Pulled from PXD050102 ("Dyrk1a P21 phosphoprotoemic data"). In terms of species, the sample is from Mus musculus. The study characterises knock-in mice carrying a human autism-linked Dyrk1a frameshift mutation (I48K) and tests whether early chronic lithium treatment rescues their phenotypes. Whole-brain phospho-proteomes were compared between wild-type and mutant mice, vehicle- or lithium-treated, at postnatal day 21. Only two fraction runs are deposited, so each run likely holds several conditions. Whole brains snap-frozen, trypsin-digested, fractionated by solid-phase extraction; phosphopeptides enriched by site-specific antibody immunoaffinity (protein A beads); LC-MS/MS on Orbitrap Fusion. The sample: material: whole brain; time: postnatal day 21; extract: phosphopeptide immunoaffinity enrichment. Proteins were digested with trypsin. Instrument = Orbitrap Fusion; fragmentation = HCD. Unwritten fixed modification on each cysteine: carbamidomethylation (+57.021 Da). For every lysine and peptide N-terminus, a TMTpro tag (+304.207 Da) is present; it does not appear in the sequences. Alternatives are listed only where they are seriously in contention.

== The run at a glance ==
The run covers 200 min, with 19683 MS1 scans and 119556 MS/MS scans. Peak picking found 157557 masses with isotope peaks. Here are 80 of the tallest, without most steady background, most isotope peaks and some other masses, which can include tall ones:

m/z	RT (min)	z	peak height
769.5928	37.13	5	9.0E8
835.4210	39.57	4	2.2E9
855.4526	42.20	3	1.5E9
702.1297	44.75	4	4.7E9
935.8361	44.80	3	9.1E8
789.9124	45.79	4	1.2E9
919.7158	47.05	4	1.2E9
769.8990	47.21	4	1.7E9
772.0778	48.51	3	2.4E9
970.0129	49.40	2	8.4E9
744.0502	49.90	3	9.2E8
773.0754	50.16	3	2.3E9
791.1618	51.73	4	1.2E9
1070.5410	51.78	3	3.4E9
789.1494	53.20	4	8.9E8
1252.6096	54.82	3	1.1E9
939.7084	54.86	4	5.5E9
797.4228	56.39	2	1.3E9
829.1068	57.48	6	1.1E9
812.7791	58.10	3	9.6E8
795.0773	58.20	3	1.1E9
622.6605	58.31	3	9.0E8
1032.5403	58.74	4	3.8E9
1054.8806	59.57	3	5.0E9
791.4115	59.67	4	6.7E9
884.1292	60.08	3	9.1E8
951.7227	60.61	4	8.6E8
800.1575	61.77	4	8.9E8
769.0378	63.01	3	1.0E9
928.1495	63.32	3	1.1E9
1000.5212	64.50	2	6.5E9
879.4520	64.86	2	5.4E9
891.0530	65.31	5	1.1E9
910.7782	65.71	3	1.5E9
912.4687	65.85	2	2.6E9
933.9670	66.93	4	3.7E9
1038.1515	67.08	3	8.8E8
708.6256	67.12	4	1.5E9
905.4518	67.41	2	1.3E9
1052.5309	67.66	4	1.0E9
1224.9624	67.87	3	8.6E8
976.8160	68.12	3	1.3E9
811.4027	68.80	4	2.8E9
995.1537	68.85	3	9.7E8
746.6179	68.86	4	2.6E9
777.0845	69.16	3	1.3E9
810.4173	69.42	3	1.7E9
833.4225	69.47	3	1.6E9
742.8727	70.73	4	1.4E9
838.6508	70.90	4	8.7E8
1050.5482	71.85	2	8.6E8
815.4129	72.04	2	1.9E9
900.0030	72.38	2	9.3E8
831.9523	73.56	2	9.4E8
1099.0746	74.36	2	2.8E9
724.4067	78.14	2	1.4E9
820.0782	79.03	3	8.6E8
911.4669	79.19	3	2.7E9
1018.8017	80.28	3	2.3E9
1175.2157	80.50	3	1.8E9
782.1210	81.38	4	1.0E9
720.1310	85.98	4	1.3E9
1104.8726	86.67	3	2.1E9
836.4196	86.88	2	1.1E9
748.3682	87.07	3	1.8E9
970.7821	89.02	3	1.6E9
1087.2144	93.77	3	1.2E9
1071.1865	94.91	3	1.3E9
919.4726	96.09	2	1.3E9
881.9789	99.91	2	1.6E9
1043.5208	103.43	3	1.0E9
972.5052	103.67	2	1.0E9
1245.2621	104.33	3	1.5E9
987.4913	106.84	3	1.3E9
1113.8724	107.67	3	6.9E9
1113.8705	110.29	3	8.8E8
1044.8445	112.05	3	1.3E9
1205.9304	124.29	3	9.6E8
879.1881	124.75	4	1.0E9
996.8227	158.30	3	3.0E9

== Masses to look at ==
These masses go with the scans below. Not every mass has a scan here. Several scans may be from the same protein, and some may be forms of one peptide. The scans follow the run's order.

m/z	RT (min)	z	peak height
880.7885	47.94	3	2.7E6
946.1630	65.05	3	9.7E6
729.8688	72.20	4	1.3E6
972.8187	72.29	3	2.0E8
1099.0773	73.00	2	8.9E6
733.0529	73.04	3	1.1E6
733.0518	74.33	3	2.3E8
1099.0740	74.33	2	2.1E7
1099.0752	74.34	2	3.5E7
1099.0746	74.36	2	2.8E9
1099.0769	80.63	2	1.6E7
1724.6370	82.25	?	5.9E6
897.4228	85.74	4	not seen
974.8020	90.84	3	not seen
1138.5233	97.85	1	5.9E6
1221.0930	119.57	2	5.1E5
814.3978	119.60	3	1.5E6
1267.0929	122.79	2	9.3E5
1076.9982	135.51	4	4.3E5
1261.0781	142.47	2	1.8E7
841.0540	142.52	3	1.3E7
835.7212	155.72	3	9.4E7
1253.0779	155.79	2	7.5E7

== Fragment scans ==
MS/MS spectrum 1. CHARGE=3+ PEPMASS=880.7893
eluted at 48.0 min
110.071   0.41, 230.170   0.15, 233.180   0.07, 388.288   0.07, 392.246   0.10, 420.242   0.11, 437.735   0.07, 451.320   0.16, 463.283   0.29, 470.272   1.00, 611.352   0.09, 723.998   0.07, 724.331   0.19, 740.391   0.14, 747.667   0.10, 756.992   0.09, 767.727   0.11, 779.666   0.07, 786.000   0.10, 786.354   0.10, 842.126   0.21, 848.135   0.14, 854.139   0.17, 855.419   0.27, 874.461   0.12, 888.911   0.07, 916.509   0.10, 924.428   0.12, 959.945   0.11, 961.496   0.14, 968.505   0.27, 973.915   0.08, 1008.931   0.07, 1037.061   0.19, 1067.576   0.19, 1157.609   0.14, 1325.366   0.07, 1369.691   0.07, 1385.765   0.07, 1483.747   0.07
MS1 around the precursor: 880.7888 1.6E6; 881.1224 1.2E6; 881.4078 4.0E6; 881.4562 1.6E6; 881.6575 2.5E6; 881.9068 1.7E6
Peaks accounted for: 470.272 y4; 1483.747 y10; 392.246 b1 +S; 463.283 b2 +A; 874.461 b6; 961.496 b7 +S; 1157.609 b9 +PV; 1369.691 b11 +PD; 1385.765 y10-H3PO4; 1037.061 b15-H3PO4++; 848.135 precursor-H3PO4+++
Sequences that fit: {"SAPGQESPVPDTKST(+79.97)PPTR": "65%", "SAPGQESPVPDTKS(+79.97)TPPTR": "15%", "SAPGQESPVPDT(+79.97)KSTPPTR": "10%"}
Too few site-determining ions to place the modification firmly.

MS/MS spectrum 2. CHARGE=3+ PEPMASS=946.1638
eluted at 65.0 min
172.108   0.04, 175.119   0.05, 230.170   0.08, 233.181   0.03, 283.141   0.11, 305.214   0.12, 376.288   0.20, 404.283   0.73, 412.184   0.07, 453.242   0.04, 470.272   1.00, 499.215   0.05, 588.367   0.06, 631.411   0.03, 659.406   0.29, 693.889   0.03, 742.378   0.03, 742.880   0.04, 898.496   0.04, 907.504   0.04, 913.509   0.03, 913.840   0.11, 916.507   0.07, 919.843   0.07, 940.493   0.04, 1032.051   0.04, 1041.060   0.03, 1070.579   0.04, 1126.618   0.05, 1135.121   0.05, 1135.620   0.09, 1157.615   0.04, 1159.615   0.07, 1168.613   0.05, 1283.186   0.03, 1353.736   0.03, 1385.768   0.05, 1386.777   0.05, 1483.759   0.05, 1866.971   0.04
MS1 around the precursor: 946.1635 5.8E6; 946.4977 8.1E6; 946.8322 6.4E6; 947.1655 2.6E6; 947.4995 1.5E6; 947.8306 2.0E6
Peaks accounted for: 175.119 y1 +R; 470.272 y4 +PPT; 1483.759 y10; 742.378 y10++; 404.283 b1 +V; 588.367 b3 +PS; 659.406 b4 +A; 1070.579 b8; 1157.615 b9 +S; 1353.736 b11 +PV; 453.242 y4-NH3; 1385.768 y10-H3PO4; 1135.121 b17-H3PO4++; 376.288 a1; 631.411 a4; 913.509 precursor-H3PO4+++; 940.493 precursor-NH3+++; 283.141 PGQ internal; 412.184 PGQE internal; 499.215 PGQES internal; 305.214 tag ion; 742.880 y10++ M+1; 1135.620 b17-H3PO4++ M+1; 1386.777 y10-H3PO4 M+1
Sequences that fit: {"VPSAPGQESPVPDTKST(+79.97)PPTR": "60%", "VPSAPGQESPVPDT(+79.97)KSTPPTR": "15%", "VPSAPGQESPVPDTKS(+79.97)TPPTR": "15%"}
Too few site-determining ions to place the modification firmly.

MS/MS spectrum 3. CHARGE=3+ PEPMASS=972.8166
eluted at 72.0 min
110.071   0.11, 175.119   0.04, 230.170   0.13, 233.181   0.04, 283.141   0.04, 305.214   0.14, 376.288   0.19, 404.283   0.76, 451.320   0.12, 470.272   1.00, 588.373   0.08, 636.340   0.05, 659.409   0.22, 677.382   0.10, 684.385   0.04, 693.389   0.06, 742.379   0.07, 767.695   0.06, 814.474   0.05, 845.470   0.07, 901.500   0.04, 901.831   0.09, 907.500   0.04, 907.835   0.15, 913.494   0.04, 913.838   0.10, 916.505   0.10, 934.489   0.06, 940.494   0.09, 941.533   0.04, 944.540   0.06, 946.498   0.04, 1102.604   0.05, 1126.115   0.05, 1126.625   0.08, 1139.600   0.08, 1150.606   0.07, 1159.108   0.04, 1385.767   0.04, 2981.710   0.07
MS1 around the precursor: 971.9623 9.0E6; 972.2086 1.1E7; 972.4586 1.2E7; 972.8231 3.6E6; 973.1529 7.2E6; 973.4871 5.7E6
Peaks accounted for: 175.119 y1 +R; 470.272 y4 +PPT; 636.340 y8++; 742.379 y10++ +PD; 404.283 b1 +V; 588.373 b3 +PS; 659.409 b4 +A; 941.533 b7 +PGQ; 1385.767 y10-H3PO4; 693.389 y10-H3PO4++; 1139.600 b9-H3PO4; 376.288 a1; 283.141 PGQ internal; 305.214 tag ion
Sequences that fit: {"VPSAPGQES(+79.97)PVPDTKST(+79.97)PPTR": "60%", "VPSAPGQES(+79.97)PVPDTKS(+79.97)TPPTR": "15%", "VPSAPGQES(+79.97)PVPDT(+79.97)KSTPPTR": "10%"}
Too few site-determining ions to place the modification firmly.

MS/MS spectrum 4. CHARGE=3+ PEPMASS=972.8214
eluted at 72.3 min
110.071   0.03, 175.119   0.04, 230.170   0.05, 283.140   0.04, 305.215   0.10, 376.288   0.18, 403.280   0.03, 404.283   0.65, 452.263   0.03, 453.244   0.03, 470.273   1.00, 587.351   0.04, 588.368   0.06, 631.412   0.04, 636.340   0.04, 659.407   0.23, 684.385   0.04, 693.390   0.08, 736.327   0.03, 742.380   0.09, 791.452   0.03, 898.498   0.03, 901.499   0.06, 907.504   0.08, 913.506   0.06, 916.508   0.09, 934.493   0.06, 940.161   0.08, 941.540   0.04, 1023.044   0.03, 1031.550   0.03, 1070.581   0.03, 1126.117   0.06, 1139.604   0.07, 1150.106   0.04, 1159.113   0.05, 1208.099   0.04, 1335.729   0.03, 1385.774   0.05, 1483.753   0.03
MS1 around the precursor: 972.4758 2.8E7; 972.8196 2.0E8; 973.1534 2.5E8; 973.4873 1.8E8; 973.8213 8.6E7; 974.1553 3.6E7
Peaks accounted for: 175.119 y1 +R; 470.273 y4 +PPT; 636.340 y8++; 1483.753 y10 +PD; 742.380 y10++; 404.283 b1 +V; 588.368 b3 +PS; 659.407 b4 +A; 941.540 b7 +PGQ; 1070.581 b8 +E; 452.263 y4-H2O; 453.244 y4-NH3; 587.351 y8-H3PO4++; 1385.774 y10-H3PO4; 693.390 y10-H3PO4++; 791.452 y12-H3PO4++; 1208.099 y20-H3PO4++; 1139.604 b9-H3PO4; 1335.729 b11-H3PO4; 376.288 a1; 631.412 a4; 940.161 precursor-H3PO4+++; 283.140 PGQ internal; 305.215 tag ion
Sequences that fit: {"VPSAPGQES(+79.97)PVPDTKST(+79.97)PPTR": "70%", "VPSAPGQES(+79.97)PVPDTKS(+79.97)TPPTR": "15%", "VPSAPGQES(+79.97)PVPDT(+79.97)KSTPPTR": "15%"}
Too few site-determining ions to place the modification firmly.

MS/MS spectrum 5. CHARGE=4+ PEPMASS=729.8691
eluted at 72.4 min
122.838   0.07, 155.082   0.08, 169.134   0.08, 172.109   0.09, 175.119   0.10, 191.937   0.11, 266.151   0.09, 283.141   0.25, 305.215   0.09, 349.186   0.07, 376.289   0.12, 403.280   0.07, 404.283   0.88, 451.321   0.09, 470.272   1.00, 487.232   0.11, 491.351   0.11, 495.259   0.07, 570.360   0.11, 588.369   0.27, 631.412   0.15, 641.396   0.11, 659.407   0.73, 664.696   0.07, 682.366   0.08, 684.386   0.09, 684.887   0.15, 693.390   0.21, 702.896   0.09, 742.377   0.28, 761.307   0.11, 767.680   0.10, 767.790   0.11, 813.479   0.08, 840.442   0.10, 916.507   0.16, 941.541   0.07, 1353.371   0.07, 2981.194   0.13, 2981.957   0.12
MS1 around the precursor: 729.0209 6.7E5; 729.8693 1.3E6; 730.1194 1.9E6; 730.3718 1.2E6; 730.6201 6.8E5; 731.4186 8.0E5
Peaks accounted for: 175.119 y1 +R; 470.272 y4 +PPT; 742.377 y10++; 495.259 y10+++; 840.442 y12++ +PV; 404.283 b1 +V; 588.369 b3 +PS; 659.407 b4 +A; 813.479 b6 +PG; 941.541 b7 +Q; 693.390 y10-H3PO4++; 570.360 b3-H2O; 641.396 b4-H2O; 376.289 a1; 631.412 a4; 155.082 PG internal; 283.141 PGQ internal; 305.215 tag ion
Sequences that fit: {"VPSAPGQES(+79.97)PVPDTKST(+79.97)PPTR": "55%", "VPSAPGQES(+79.97)PVPDTKS(+79.97)TPPTR": "20%", "VPSAPGQES(+79.97)PVPDT(+79.97)KSTPPTR": "15%"}
Too few site-determining ions to place the modification firmly.

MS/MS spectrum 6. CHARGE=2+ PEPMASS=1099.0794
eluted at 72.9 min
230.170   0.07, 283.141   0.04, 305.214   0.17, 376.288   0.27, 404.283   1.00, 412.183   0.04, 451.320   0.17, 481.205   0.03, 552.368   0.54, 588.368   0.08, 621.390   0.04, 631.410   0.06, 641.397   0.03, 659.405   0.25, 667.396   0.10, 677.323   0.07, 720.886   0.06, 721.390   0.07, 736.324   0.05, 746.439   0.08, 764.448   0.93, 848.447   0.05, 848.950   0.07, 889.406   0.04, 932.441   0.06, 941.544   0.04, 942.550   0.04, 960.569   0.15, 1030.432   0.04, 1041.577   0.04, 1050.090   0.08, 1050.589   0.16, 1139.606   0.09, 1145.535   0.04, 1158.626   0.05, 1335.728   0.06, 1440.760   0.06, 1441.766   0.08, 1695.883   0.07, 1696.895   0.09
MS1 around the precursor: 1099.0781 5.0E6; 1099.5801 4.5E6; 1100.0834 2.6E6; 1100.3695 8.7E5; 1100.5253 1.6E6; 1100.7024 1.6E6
Peaks accounted for: 451.320 y1 +K; 552.368 y2 +T; 667.396 y3 +D; 764.448 y4 +P; 960.569 y6 +PV; 404.283 b1 +V; 588.368 b3 +PS; 659.405 b4 +A; 941.544 b7 +PGQ; 746.439 y4-H2O; 942.550 y6-H2O; 1158.626 y8-H3PO4; 1440.760 y11-H3PO4; 720.886 y11-H3PO4++; 1695.883 y14-H3PO4; 848.447 y14-H3PO4++; 641.397 b4-H2O; 1139.606 b9-H3PO4; 1335.728 b11-H3PO4; 376.288 a1; 631.410 a4; 1050.090 precursor-H3PO4++; 283.141 PGQ internal; 412.183 PGQE internal; 305.214 tag ion; 721.390 y11-H3PO4++ M+1; 848.950 y14-H3PO4++ M+1; 1050.589 precursor-H3PO4++ M+1; 1441.766 y11-H3PO4 M+1; 1696.895 y14-H3PO4 M+1
Sequences that fit: {"VPSAPGQES(+79.97)PVPDTK": "99%"}

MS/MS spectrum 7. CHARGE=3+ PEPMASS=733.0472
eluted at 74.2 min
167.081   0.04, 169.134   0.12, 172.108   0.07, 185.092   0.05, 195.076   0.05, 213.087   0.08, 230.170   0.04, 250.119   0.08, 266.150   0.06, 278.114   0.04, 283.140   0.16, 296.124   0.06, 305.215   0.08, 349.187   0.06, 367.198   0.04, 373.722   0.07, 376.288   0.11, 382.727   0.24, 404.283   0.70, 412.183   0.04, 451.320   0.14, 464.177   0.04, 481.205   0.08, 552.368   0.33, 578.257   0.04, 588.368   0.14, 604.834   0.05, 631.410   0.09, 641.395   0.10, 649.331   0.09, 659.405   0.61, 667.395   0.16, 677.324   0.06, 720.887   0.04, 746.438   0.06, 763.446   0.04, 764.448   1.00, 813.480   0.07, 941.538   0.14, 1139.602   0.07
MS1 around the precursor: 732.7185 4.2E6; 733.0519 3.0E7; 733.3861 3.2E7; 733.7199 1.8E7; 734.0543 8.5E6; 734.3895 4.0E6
The same neutral mass as scan 6, in a different charge state. The peaks in common include scan 6's b1, b3, b4, b7, y1, y2, y3 and y4.
Peaks accounted for: 451.320 y1 +K; 552.368 y2 +T; 667.395 y3 +D; 764.448 y4 +P; 382.727 y4++; 404.283 b1 +V; 588.368 b3 +PS; 659.405 b4 +A; 813.480 b6 +PG; 941.538 b7 +Q; 746.438 y4-H2O; 373.722 y4-H2O++; 720.887 y11-H3PO4++; 641.395 b4-H2O; 1139.602 b9-H3PO4; 376.288 a1; 631.410 a4; 167.081 PS-H2O internal; 185.092 PS internal; 213.087 PD internal; 283.140 PGQ internal; 412.183 PGQE internal; 305.215 tag ion
Sequences that fit: {"VPSAPGQES(+79.97)PVPDTK": "99%"}

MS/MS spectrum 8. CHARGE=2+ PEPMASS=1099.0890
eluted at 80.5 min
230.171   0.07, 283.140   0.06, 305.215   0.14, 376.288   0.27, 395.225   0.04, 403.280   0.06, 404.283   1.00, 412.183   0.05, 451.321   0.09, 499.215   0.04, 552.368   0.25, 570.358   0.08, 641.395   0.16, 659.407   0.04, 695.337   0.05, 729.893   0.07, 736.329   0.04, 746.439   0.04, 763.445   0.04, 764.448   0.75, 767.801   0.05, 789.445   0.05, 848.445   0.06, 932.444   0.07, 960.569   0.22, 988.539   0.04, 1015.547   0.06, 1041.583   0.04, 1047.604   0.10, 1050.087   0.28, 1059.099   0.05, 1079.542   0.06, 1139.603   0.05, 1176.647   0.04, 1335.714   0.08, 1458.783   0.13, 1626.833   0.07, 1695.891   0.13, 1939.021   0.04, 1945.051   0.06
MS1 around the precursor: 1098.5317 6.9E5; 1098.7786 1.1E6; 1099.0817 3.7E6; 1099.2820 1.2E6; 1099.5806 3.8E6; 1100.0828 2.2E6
Same precursor as scan 6, but 8 min later. A modification may sit on another residue here, which would move the fragments between the two sites. Shared peaks include that scan's b1, y1, y2, y4 and y6.
Peaks accounted for: 451.321 y1 +K; 552.368 y2 +T; 764.448 y4 +PD; 960.569 y6 +PV; 1047.604 y7 +S; 1176.647 y8 +E; 1458.783 y11 +PGQ; 729.893 y11++; 404.283 b1 +V; 746.439 y4-H2O; 1695.891 y14-H3PO4; 848.445 y14-H3PO4++; 570.358 b3-H3PO4; 641.395 b4-H3PO4; 1139.603 b9-H3PO4; 1335.714 b11-H3PO4; 376.288 a1; 1050.087 precursor-H3PO4++; 283.140 PGQ internal; 412.183 PGQE internal; 499.215 PGQES internal; 305.215 tag ion
Sequences that fit: {"VPS(+79.97)APGQESPVPDTK": "90%"}

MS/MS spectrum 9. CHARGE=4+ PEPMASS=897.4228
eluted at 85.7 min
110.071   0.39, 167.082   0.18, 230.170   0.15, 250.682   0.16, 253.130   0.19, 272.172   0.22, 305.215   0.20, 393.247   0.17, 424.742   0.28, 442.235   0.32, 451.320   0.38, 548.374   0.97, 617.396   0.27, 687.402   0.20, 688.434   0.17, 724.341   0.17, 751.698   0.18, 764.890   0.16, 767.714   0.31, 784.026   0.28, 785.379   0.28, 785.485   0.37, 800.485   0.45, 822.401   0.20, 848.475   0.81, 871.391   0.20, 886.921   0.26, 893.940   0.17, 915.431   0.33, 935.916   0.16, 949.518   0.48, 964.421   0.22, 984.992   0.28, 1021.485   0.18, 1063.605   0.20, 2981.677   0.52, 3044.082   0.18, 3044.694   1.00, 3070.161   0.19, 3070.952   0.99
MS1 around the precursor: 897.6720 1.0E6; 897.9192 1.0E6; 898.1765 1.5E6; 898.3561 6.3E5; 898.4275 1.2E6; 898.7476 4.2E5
Peaks accounted for: 272.172 y2 +PR; 848.475 y7; 424.742 y7++; 949.518 y8 +T; 871.391 b11++; 935.916 b12++ +E; 964.421 b13++ +G; 764.890 b10-H3PO4++; 822.401 b11-H3PO4++; 886.921 b12-H3PO4++; 915.431 b13-H3PO4++; 110.071 Imm-H; 305.215 tag ion
Sequences that fit: {"YS(+79.97)EERESTFLDEGPNEQEITPLQHTPR": "55%", "YSEERES(+79.97)TFLDEGPNEQEITPLQHTPR": "25%", "YSEEREST(+79.97)FLDEGPNEQEITPLQHTPR": "10%"}
Too few site-determining ions to place the modification firmly.

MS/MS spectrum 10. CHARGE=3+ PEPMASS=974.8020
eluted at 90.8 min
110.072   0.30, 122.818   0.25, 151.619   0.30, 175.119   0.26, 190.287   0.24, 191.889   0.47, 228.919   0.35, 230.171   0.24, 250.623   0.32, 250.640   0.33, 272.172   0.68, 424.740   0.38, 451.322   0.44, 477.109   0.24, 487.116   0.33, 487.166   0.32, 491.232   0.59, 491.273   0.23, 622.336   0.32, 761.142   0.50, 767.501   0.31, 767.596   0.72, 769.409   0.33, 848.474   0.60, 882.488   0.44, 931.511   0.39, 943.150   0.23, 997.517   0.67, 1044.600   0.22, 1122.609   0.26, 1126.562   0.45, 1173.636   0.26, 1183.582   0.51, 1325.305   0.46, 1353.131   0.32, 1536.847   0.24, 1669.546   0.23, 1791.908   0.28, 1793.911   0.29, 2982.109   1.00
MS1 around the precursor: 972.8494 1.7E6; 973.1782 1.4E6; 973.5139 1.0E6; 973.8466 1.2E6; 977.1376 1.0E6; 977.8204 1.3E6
Peaks accounted for: 175.119 y1 +R; 272.172 y2 +P; 848.474 y7; 424.740 y7++; 622.336 b3 +EST; 769.409 b4 +F; 882.488 b5 +L; 997.517 b6 +D; 1126.562 b7 +E; 1183.582 b8 +G; 931.511 y8-H3PO4; 1044.600 y9-H3PO4; 1173.636 y10-H3PO4; 110.072 Imm-H
Sequences that fit: {"ESTFLDEGPNEQEIT(+79.97)PLQHTPR": "98%"}

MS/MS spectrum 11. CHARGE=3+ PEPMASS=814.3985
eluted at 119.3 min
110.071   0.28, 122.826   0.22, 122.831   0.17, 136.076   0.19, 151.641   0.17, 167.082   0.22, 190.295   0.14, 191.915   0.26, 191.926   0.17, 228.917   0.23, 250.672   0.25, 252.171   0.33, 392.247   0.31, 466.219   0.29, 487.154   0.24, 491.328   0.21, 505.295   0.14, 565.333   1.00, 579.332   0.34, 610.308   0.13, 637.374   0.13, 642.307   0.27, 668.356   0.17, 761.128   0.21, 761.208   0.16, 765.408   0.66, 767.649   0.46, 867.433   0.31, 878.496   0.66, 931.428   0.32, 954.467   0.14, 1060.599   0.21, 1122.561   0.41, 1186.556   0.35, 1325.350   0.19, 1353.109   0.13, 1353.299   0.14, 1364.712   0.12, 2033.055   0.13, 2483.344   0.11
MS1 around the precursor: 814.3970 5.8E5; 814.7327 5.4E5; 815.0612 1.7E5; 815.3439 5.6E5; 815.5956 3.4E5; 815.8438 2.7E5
Peaks accounted for: 931.428 y8; 466.219 y8++; 1186.556 y11 +PAS; 642.307 y12++ +P; 392.247 b1 +S; 765.408 b4 +PFE; 878.496 b5 +I; 867.433 y8-CH4SO; 954.467 y9-CH4SO; 1122.561 y11-CH4SO; 610.308 y12-CH4SO++; 1060.599 b7-H3PO4
Sequences that fit: {"SPFEIIS(+79.97)PPASPPEM(+15.99)TGQR": "90%"}

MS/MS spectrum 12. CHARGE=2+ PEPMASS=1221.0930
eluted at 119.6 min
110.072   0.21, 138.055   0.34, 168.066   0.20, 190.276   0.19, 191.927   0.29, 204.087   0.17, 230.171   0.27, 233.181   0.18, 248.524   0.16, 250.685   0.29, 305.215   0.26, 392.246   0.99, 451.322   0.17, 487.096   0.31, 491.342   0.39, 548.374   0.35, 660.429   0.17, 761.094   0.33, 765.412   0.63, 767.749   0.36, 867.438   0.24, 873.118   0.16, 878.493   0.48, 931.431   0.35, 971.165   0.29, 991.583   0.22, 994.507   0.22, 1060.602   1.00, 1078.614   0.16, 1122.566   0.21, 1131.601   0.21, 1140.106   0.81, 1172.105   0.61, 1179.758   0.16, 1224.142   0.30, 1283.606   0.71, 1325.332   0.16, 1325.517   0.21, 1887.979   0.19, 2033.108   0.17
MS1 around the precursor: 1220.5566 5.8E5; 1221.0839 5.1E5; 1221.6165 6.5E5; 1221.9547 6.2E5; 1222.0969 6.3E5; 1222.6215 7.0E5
Same neutral mass as scan 11, at another charge and at about the same time. Shared peaks include that scan's b1, b4, b5 and y8.
Peaks accounted for: 931.431 y8; 1283.606 y12; 392.246 b1 +S; 765.412 b4 +PFE; 878.493 b5 +I; 991.583 b6 +I; 867.438 y8-CH4SO; 1060.602 b7-H3PO4; 1172.105 precursor-H3PO4++; 305.215 tag ion
Sequences that fit: {"SPFEIIS(+79.97)PPASPPEM(+15.99)TGQR": "80%", "SPFEIISPPAS(+79.97)PPEM(+15.99)TGQR": "10%"}
Too few site-determining ions to place the modification firmly.

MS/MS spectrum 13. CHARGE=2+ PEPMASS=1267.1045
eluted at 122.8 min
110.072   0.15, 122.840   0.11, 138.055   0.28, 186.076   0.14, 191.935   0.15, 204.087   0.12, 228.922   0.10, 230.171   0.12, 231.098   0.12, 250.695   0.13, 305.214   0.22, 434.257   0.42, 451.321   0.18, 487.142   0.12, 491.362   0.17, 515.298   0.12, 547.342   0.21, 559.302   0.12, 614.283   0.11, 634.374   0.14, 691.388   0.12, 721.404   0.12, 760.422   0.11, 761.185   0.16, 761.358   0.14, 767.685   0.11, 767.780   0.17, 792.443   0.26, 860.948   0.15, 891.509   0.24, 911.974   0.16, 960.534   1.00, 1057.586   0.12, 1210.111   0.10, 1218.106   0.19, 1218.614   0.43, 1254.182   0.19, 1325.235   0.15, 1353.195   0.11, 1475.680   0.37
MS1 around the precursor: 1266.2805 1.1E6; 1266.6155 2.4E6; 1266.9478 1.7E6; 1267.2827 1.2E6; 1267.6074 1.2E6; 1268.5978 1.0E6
Peaks accounted for: 614.283 y5; 1475.680 y13; 434.257 b1 +E; 547.342 b2 +L; 634.374 b3 +S; 721.404 b4 +S; 792.443 b5 +A; 891.509 b6 +V; 960.534 b7-H3PO4; 1057.586 b8-H3PO4; 860.948 b14-H3PO4++; 1218.106 precursor-H3PO4++; 559.302 PPNLH internal; 110.072 Imm-H; 305.214 tag ion; 1218.614 precursor-H3PO4++ M+1
Sequences that fit: {"ELSSAVS(+79.97)PPNLHSDTPTFSY": "99%"}

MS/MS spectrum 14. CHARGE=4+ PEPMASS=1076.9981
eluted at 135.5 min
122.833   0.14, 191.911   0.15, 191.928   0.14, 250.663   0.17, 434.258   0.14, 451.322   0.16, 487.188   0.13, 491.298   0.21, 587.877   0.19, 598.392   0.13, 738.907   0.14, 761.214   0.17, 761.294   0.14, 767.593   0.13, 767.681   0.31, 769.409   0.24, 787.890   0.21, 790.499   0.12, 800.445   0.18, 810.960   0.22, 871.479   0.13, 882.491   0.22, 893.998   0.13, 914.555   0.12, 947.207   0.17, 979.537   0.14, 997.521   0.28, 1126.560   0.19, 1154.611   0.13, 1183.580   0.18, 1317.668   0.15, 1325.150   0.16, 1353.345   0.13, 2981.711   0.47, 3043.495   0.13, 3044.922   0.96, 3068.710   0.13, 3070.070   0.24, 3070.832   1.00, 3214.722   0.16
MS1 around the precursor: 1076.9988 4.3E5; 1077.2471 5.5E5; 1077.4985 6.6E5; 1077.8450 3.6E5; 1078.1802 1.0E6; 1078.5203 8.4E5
Compared with scan 10, this peptide measures about 1382.58 Da heavier. The peaks in common include that scan's b4, b5, b6, b7 and b8.
Peaks accounted for: 451.322 y1 +K; 598.392 y2 +F; 800.445 y4 +SD; 871.479 y5 +A; 1154.611 y7 +PW; 787.890 y10++ +PRS(+79.97); 434.258 b1 +E; 769.409 b4 +STF; 882.491 b5 +L; 997.521 b6 +D; 1126.560 b7 +E; 1183.580 b8 +G; 738.907 y10-H3PO4++
Sequences that fit: {"ESTFLDEGPNEQEIT(+79.97)PLQHT(+79.97)PRS(+79.97)PWASDFK": "75%"}

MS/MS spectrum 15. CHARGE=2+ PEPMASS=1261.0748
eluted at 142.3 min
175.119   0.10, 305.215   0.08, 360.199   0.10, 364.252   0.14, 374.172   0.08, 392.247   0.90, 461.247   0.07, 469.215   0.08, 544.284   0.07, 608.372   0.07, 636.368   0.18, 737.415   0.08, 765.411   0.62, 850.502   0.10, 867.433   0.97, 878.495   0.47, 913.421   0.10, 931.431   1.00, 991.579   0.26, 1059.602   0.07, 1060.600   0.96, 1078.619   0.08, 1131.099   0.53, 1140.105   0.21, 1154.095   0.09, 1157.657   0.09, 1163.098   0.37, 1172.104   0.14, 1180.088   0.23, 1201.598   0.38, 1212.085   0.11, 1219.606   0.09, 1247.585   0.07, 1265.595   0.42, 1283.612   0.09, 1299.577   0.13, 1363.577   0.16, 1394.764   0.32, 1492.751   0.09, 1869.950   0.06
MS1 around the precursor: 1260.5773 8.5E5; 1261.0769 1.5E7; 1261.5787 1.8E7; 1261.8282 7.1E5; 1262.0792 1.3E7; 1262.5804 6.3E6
Relative to scan 11, the neutral mass is about 79.96 Da heavier. Shared peaks include that scan's b1, b4, b5 and y8.
Peaks accounted for: 175.119 y1 +R; 360.199 y3 +GQ; 461.247 y4 +T; 931.431 y8; 1363.577 y12; 392.247 b1 +S; 636.368 b3 +PF; 765.411 b4 +E; 878.495 b5 +I; 991.579 b6 +I; 544.284 y5-CH4SO; 867.433 y8-CH4SO; 913.421 y8-H2O; 1265.595 y12-H3PO4; 1299.577 y12-CH4SO; 1060.600 b7-H3PO4; 1157.657 b8-H3PO4; 1492.751 b11-H3PO4; 364.252 a1; 608.372 a3; 737.415 a4; 850.502 a5; 1212.085 precursor-H3PO4++; 374.172 PFE internal; 305.215 tag ion
Sequences that fit: {"SPFEIIS(+79.97)PPAS(+79.97)PPEM(+15.99)TGQR": "99%"}

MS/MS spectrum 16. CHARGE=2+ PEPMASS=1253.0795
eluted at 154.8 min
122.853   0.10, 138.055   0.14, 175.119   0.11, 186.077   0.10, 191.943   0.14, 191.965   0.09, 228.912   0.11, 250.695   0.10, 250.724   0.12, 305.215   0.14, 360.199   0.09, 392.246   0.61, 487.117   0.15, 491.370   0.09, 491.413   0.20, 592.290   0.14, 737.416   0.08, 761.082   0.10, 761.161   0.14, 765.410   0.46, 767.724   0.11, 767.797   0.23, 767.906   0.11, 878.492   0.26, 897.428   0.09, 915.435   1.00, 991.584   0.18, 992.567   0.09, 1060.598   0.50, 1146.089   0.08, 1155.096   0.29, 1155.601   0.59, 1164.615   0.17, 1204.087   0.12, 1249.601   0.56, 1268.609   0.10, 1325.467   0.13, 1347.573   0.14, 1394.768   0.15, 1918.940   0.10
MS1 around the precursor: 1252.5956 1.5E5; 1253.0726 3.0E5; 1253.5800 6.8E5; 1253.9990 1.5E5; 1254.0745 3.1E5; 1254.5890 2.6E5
Relative to scan 15, the neutral mass is about 15.99 Da lighter. Recurring here: that scan's b1, b4, b5, b6, y1 and y3. Shifted by that mass: scan 15's y8 to 915.435, y12 to 1347.573.
Peaks accounted for: 175.119 y1 +R; 360.199 y3 +GQ; 592.290 y5 +MT; 915.435 y8 +PPE; 1347.573 y12; 392.246 b1 +S; 765.410 b4 +PFE; 878.492 b5 +I; 991.584 b6 +I; 897.428 y8-H2O; 1249.601 y12-H3PO4; 1060.598 b7-H3PO4; 737.416 a4; 1204.087 precursor-H3PO4++; 305.215 tag ion
Sequences that fit: {"SPFEIIS(+79.97)PPAS(+79.97)PPEMTGQR": "99%"}

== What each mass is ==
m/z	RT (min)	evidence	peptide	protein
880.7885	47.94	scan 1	SAPGQESPVPDTKST(+79.97)PPTR (site uncertain)	Map1a
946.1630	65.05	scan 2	VPSAPGQESPVPDTKST(+79.97)PPTR (site uncertain)	Map1a
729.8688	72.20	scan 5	VPSAPGQES(+79.97)PVPDTKST(+79.97)PPTR (site uncertain)	Map1a
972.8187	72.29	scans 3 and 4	VPSAPGQES(+79.97)PVPDTKST(+79.97)PPTR (site uncertain)	Map1a
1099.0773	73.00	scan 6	VPSAPGQES(+79.97)PVPDTK	Map1a
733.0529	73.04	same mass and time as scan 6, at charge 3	VPSAPGQES(+79.97)PVPDTK	Map1a
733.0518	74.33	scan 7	VPSAPGQES(+79.97)PVPDTK	Map1a
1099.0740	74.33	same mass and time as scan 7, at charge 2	VPSAPGQES(+79.97)PVPDTK	Map1a
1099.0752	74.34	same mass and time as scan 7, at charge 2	VPSAPGQES(+79.97)PVPDTK	Map1a
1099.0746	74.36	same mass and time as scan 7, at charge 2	VPSAPGQES(+79.97)PVPDTK	Map1a
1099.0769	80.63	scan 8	VPS(+79.97)APGQESPVPDTK	Map1a
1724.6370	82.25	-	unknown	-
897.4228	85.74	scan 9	YS(+79.97)EERESTFLDEGPNEQEITPLQHTPR (site uncertain)	Map1a
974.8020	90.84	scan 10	ESTFLDEGPNEQEIT(+79.97)PLQHTPR	Map1a
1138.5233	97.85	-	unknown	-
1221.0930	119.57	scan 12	SPFEIIS(+79.97)PPASPPEM(+15.99)TGQR (site uncertain)	Map1a
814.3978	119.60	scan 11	SPFEIIS(+79.97)PPASPPEM(+15.99)TGQR	Map1a
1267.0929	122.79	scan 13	ELSSAVS(+79.97)PPNLHSDTPTFSY	Map1a
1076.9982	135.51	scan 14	ESTFLDEGPNEQEIT(+79.97)PLQHT(+79.97)PRS(+79.97)PWASDFK (uncertain)	Map1a, if the peptide is right
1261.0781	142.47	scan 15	SPFEIIS(+79.97)PPAS(+79.97)PPEM(+15.99)TGQR	Map1a
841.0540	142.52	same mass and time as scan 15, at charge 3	SPFEIIS(+79.97)PPAS(+79.97)PPEM(+15.99)TGQR	Map1a
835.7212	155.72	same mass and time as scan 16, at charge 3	SPFEIIS(+79.97)PPAS(+79.97)PPEMTGQR	Map1a
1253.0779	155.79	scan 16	SPFEIIS(+79.97)PPAS(+79.97)PPEMTGQR	Map1a

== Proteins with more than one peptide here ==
- Scans 1, 2, 3, 4, 5, 6, 7, 8, 9, 10, 11, 12, 13, 15 and 16: 7 peptides of Microtubule-associated protein 1A (Map1a, Q9QYR6). These scans cover residues 1693-1719, 1762-1801 and 1987-2006 of its 2776 residues. Scan 14 may belong here too.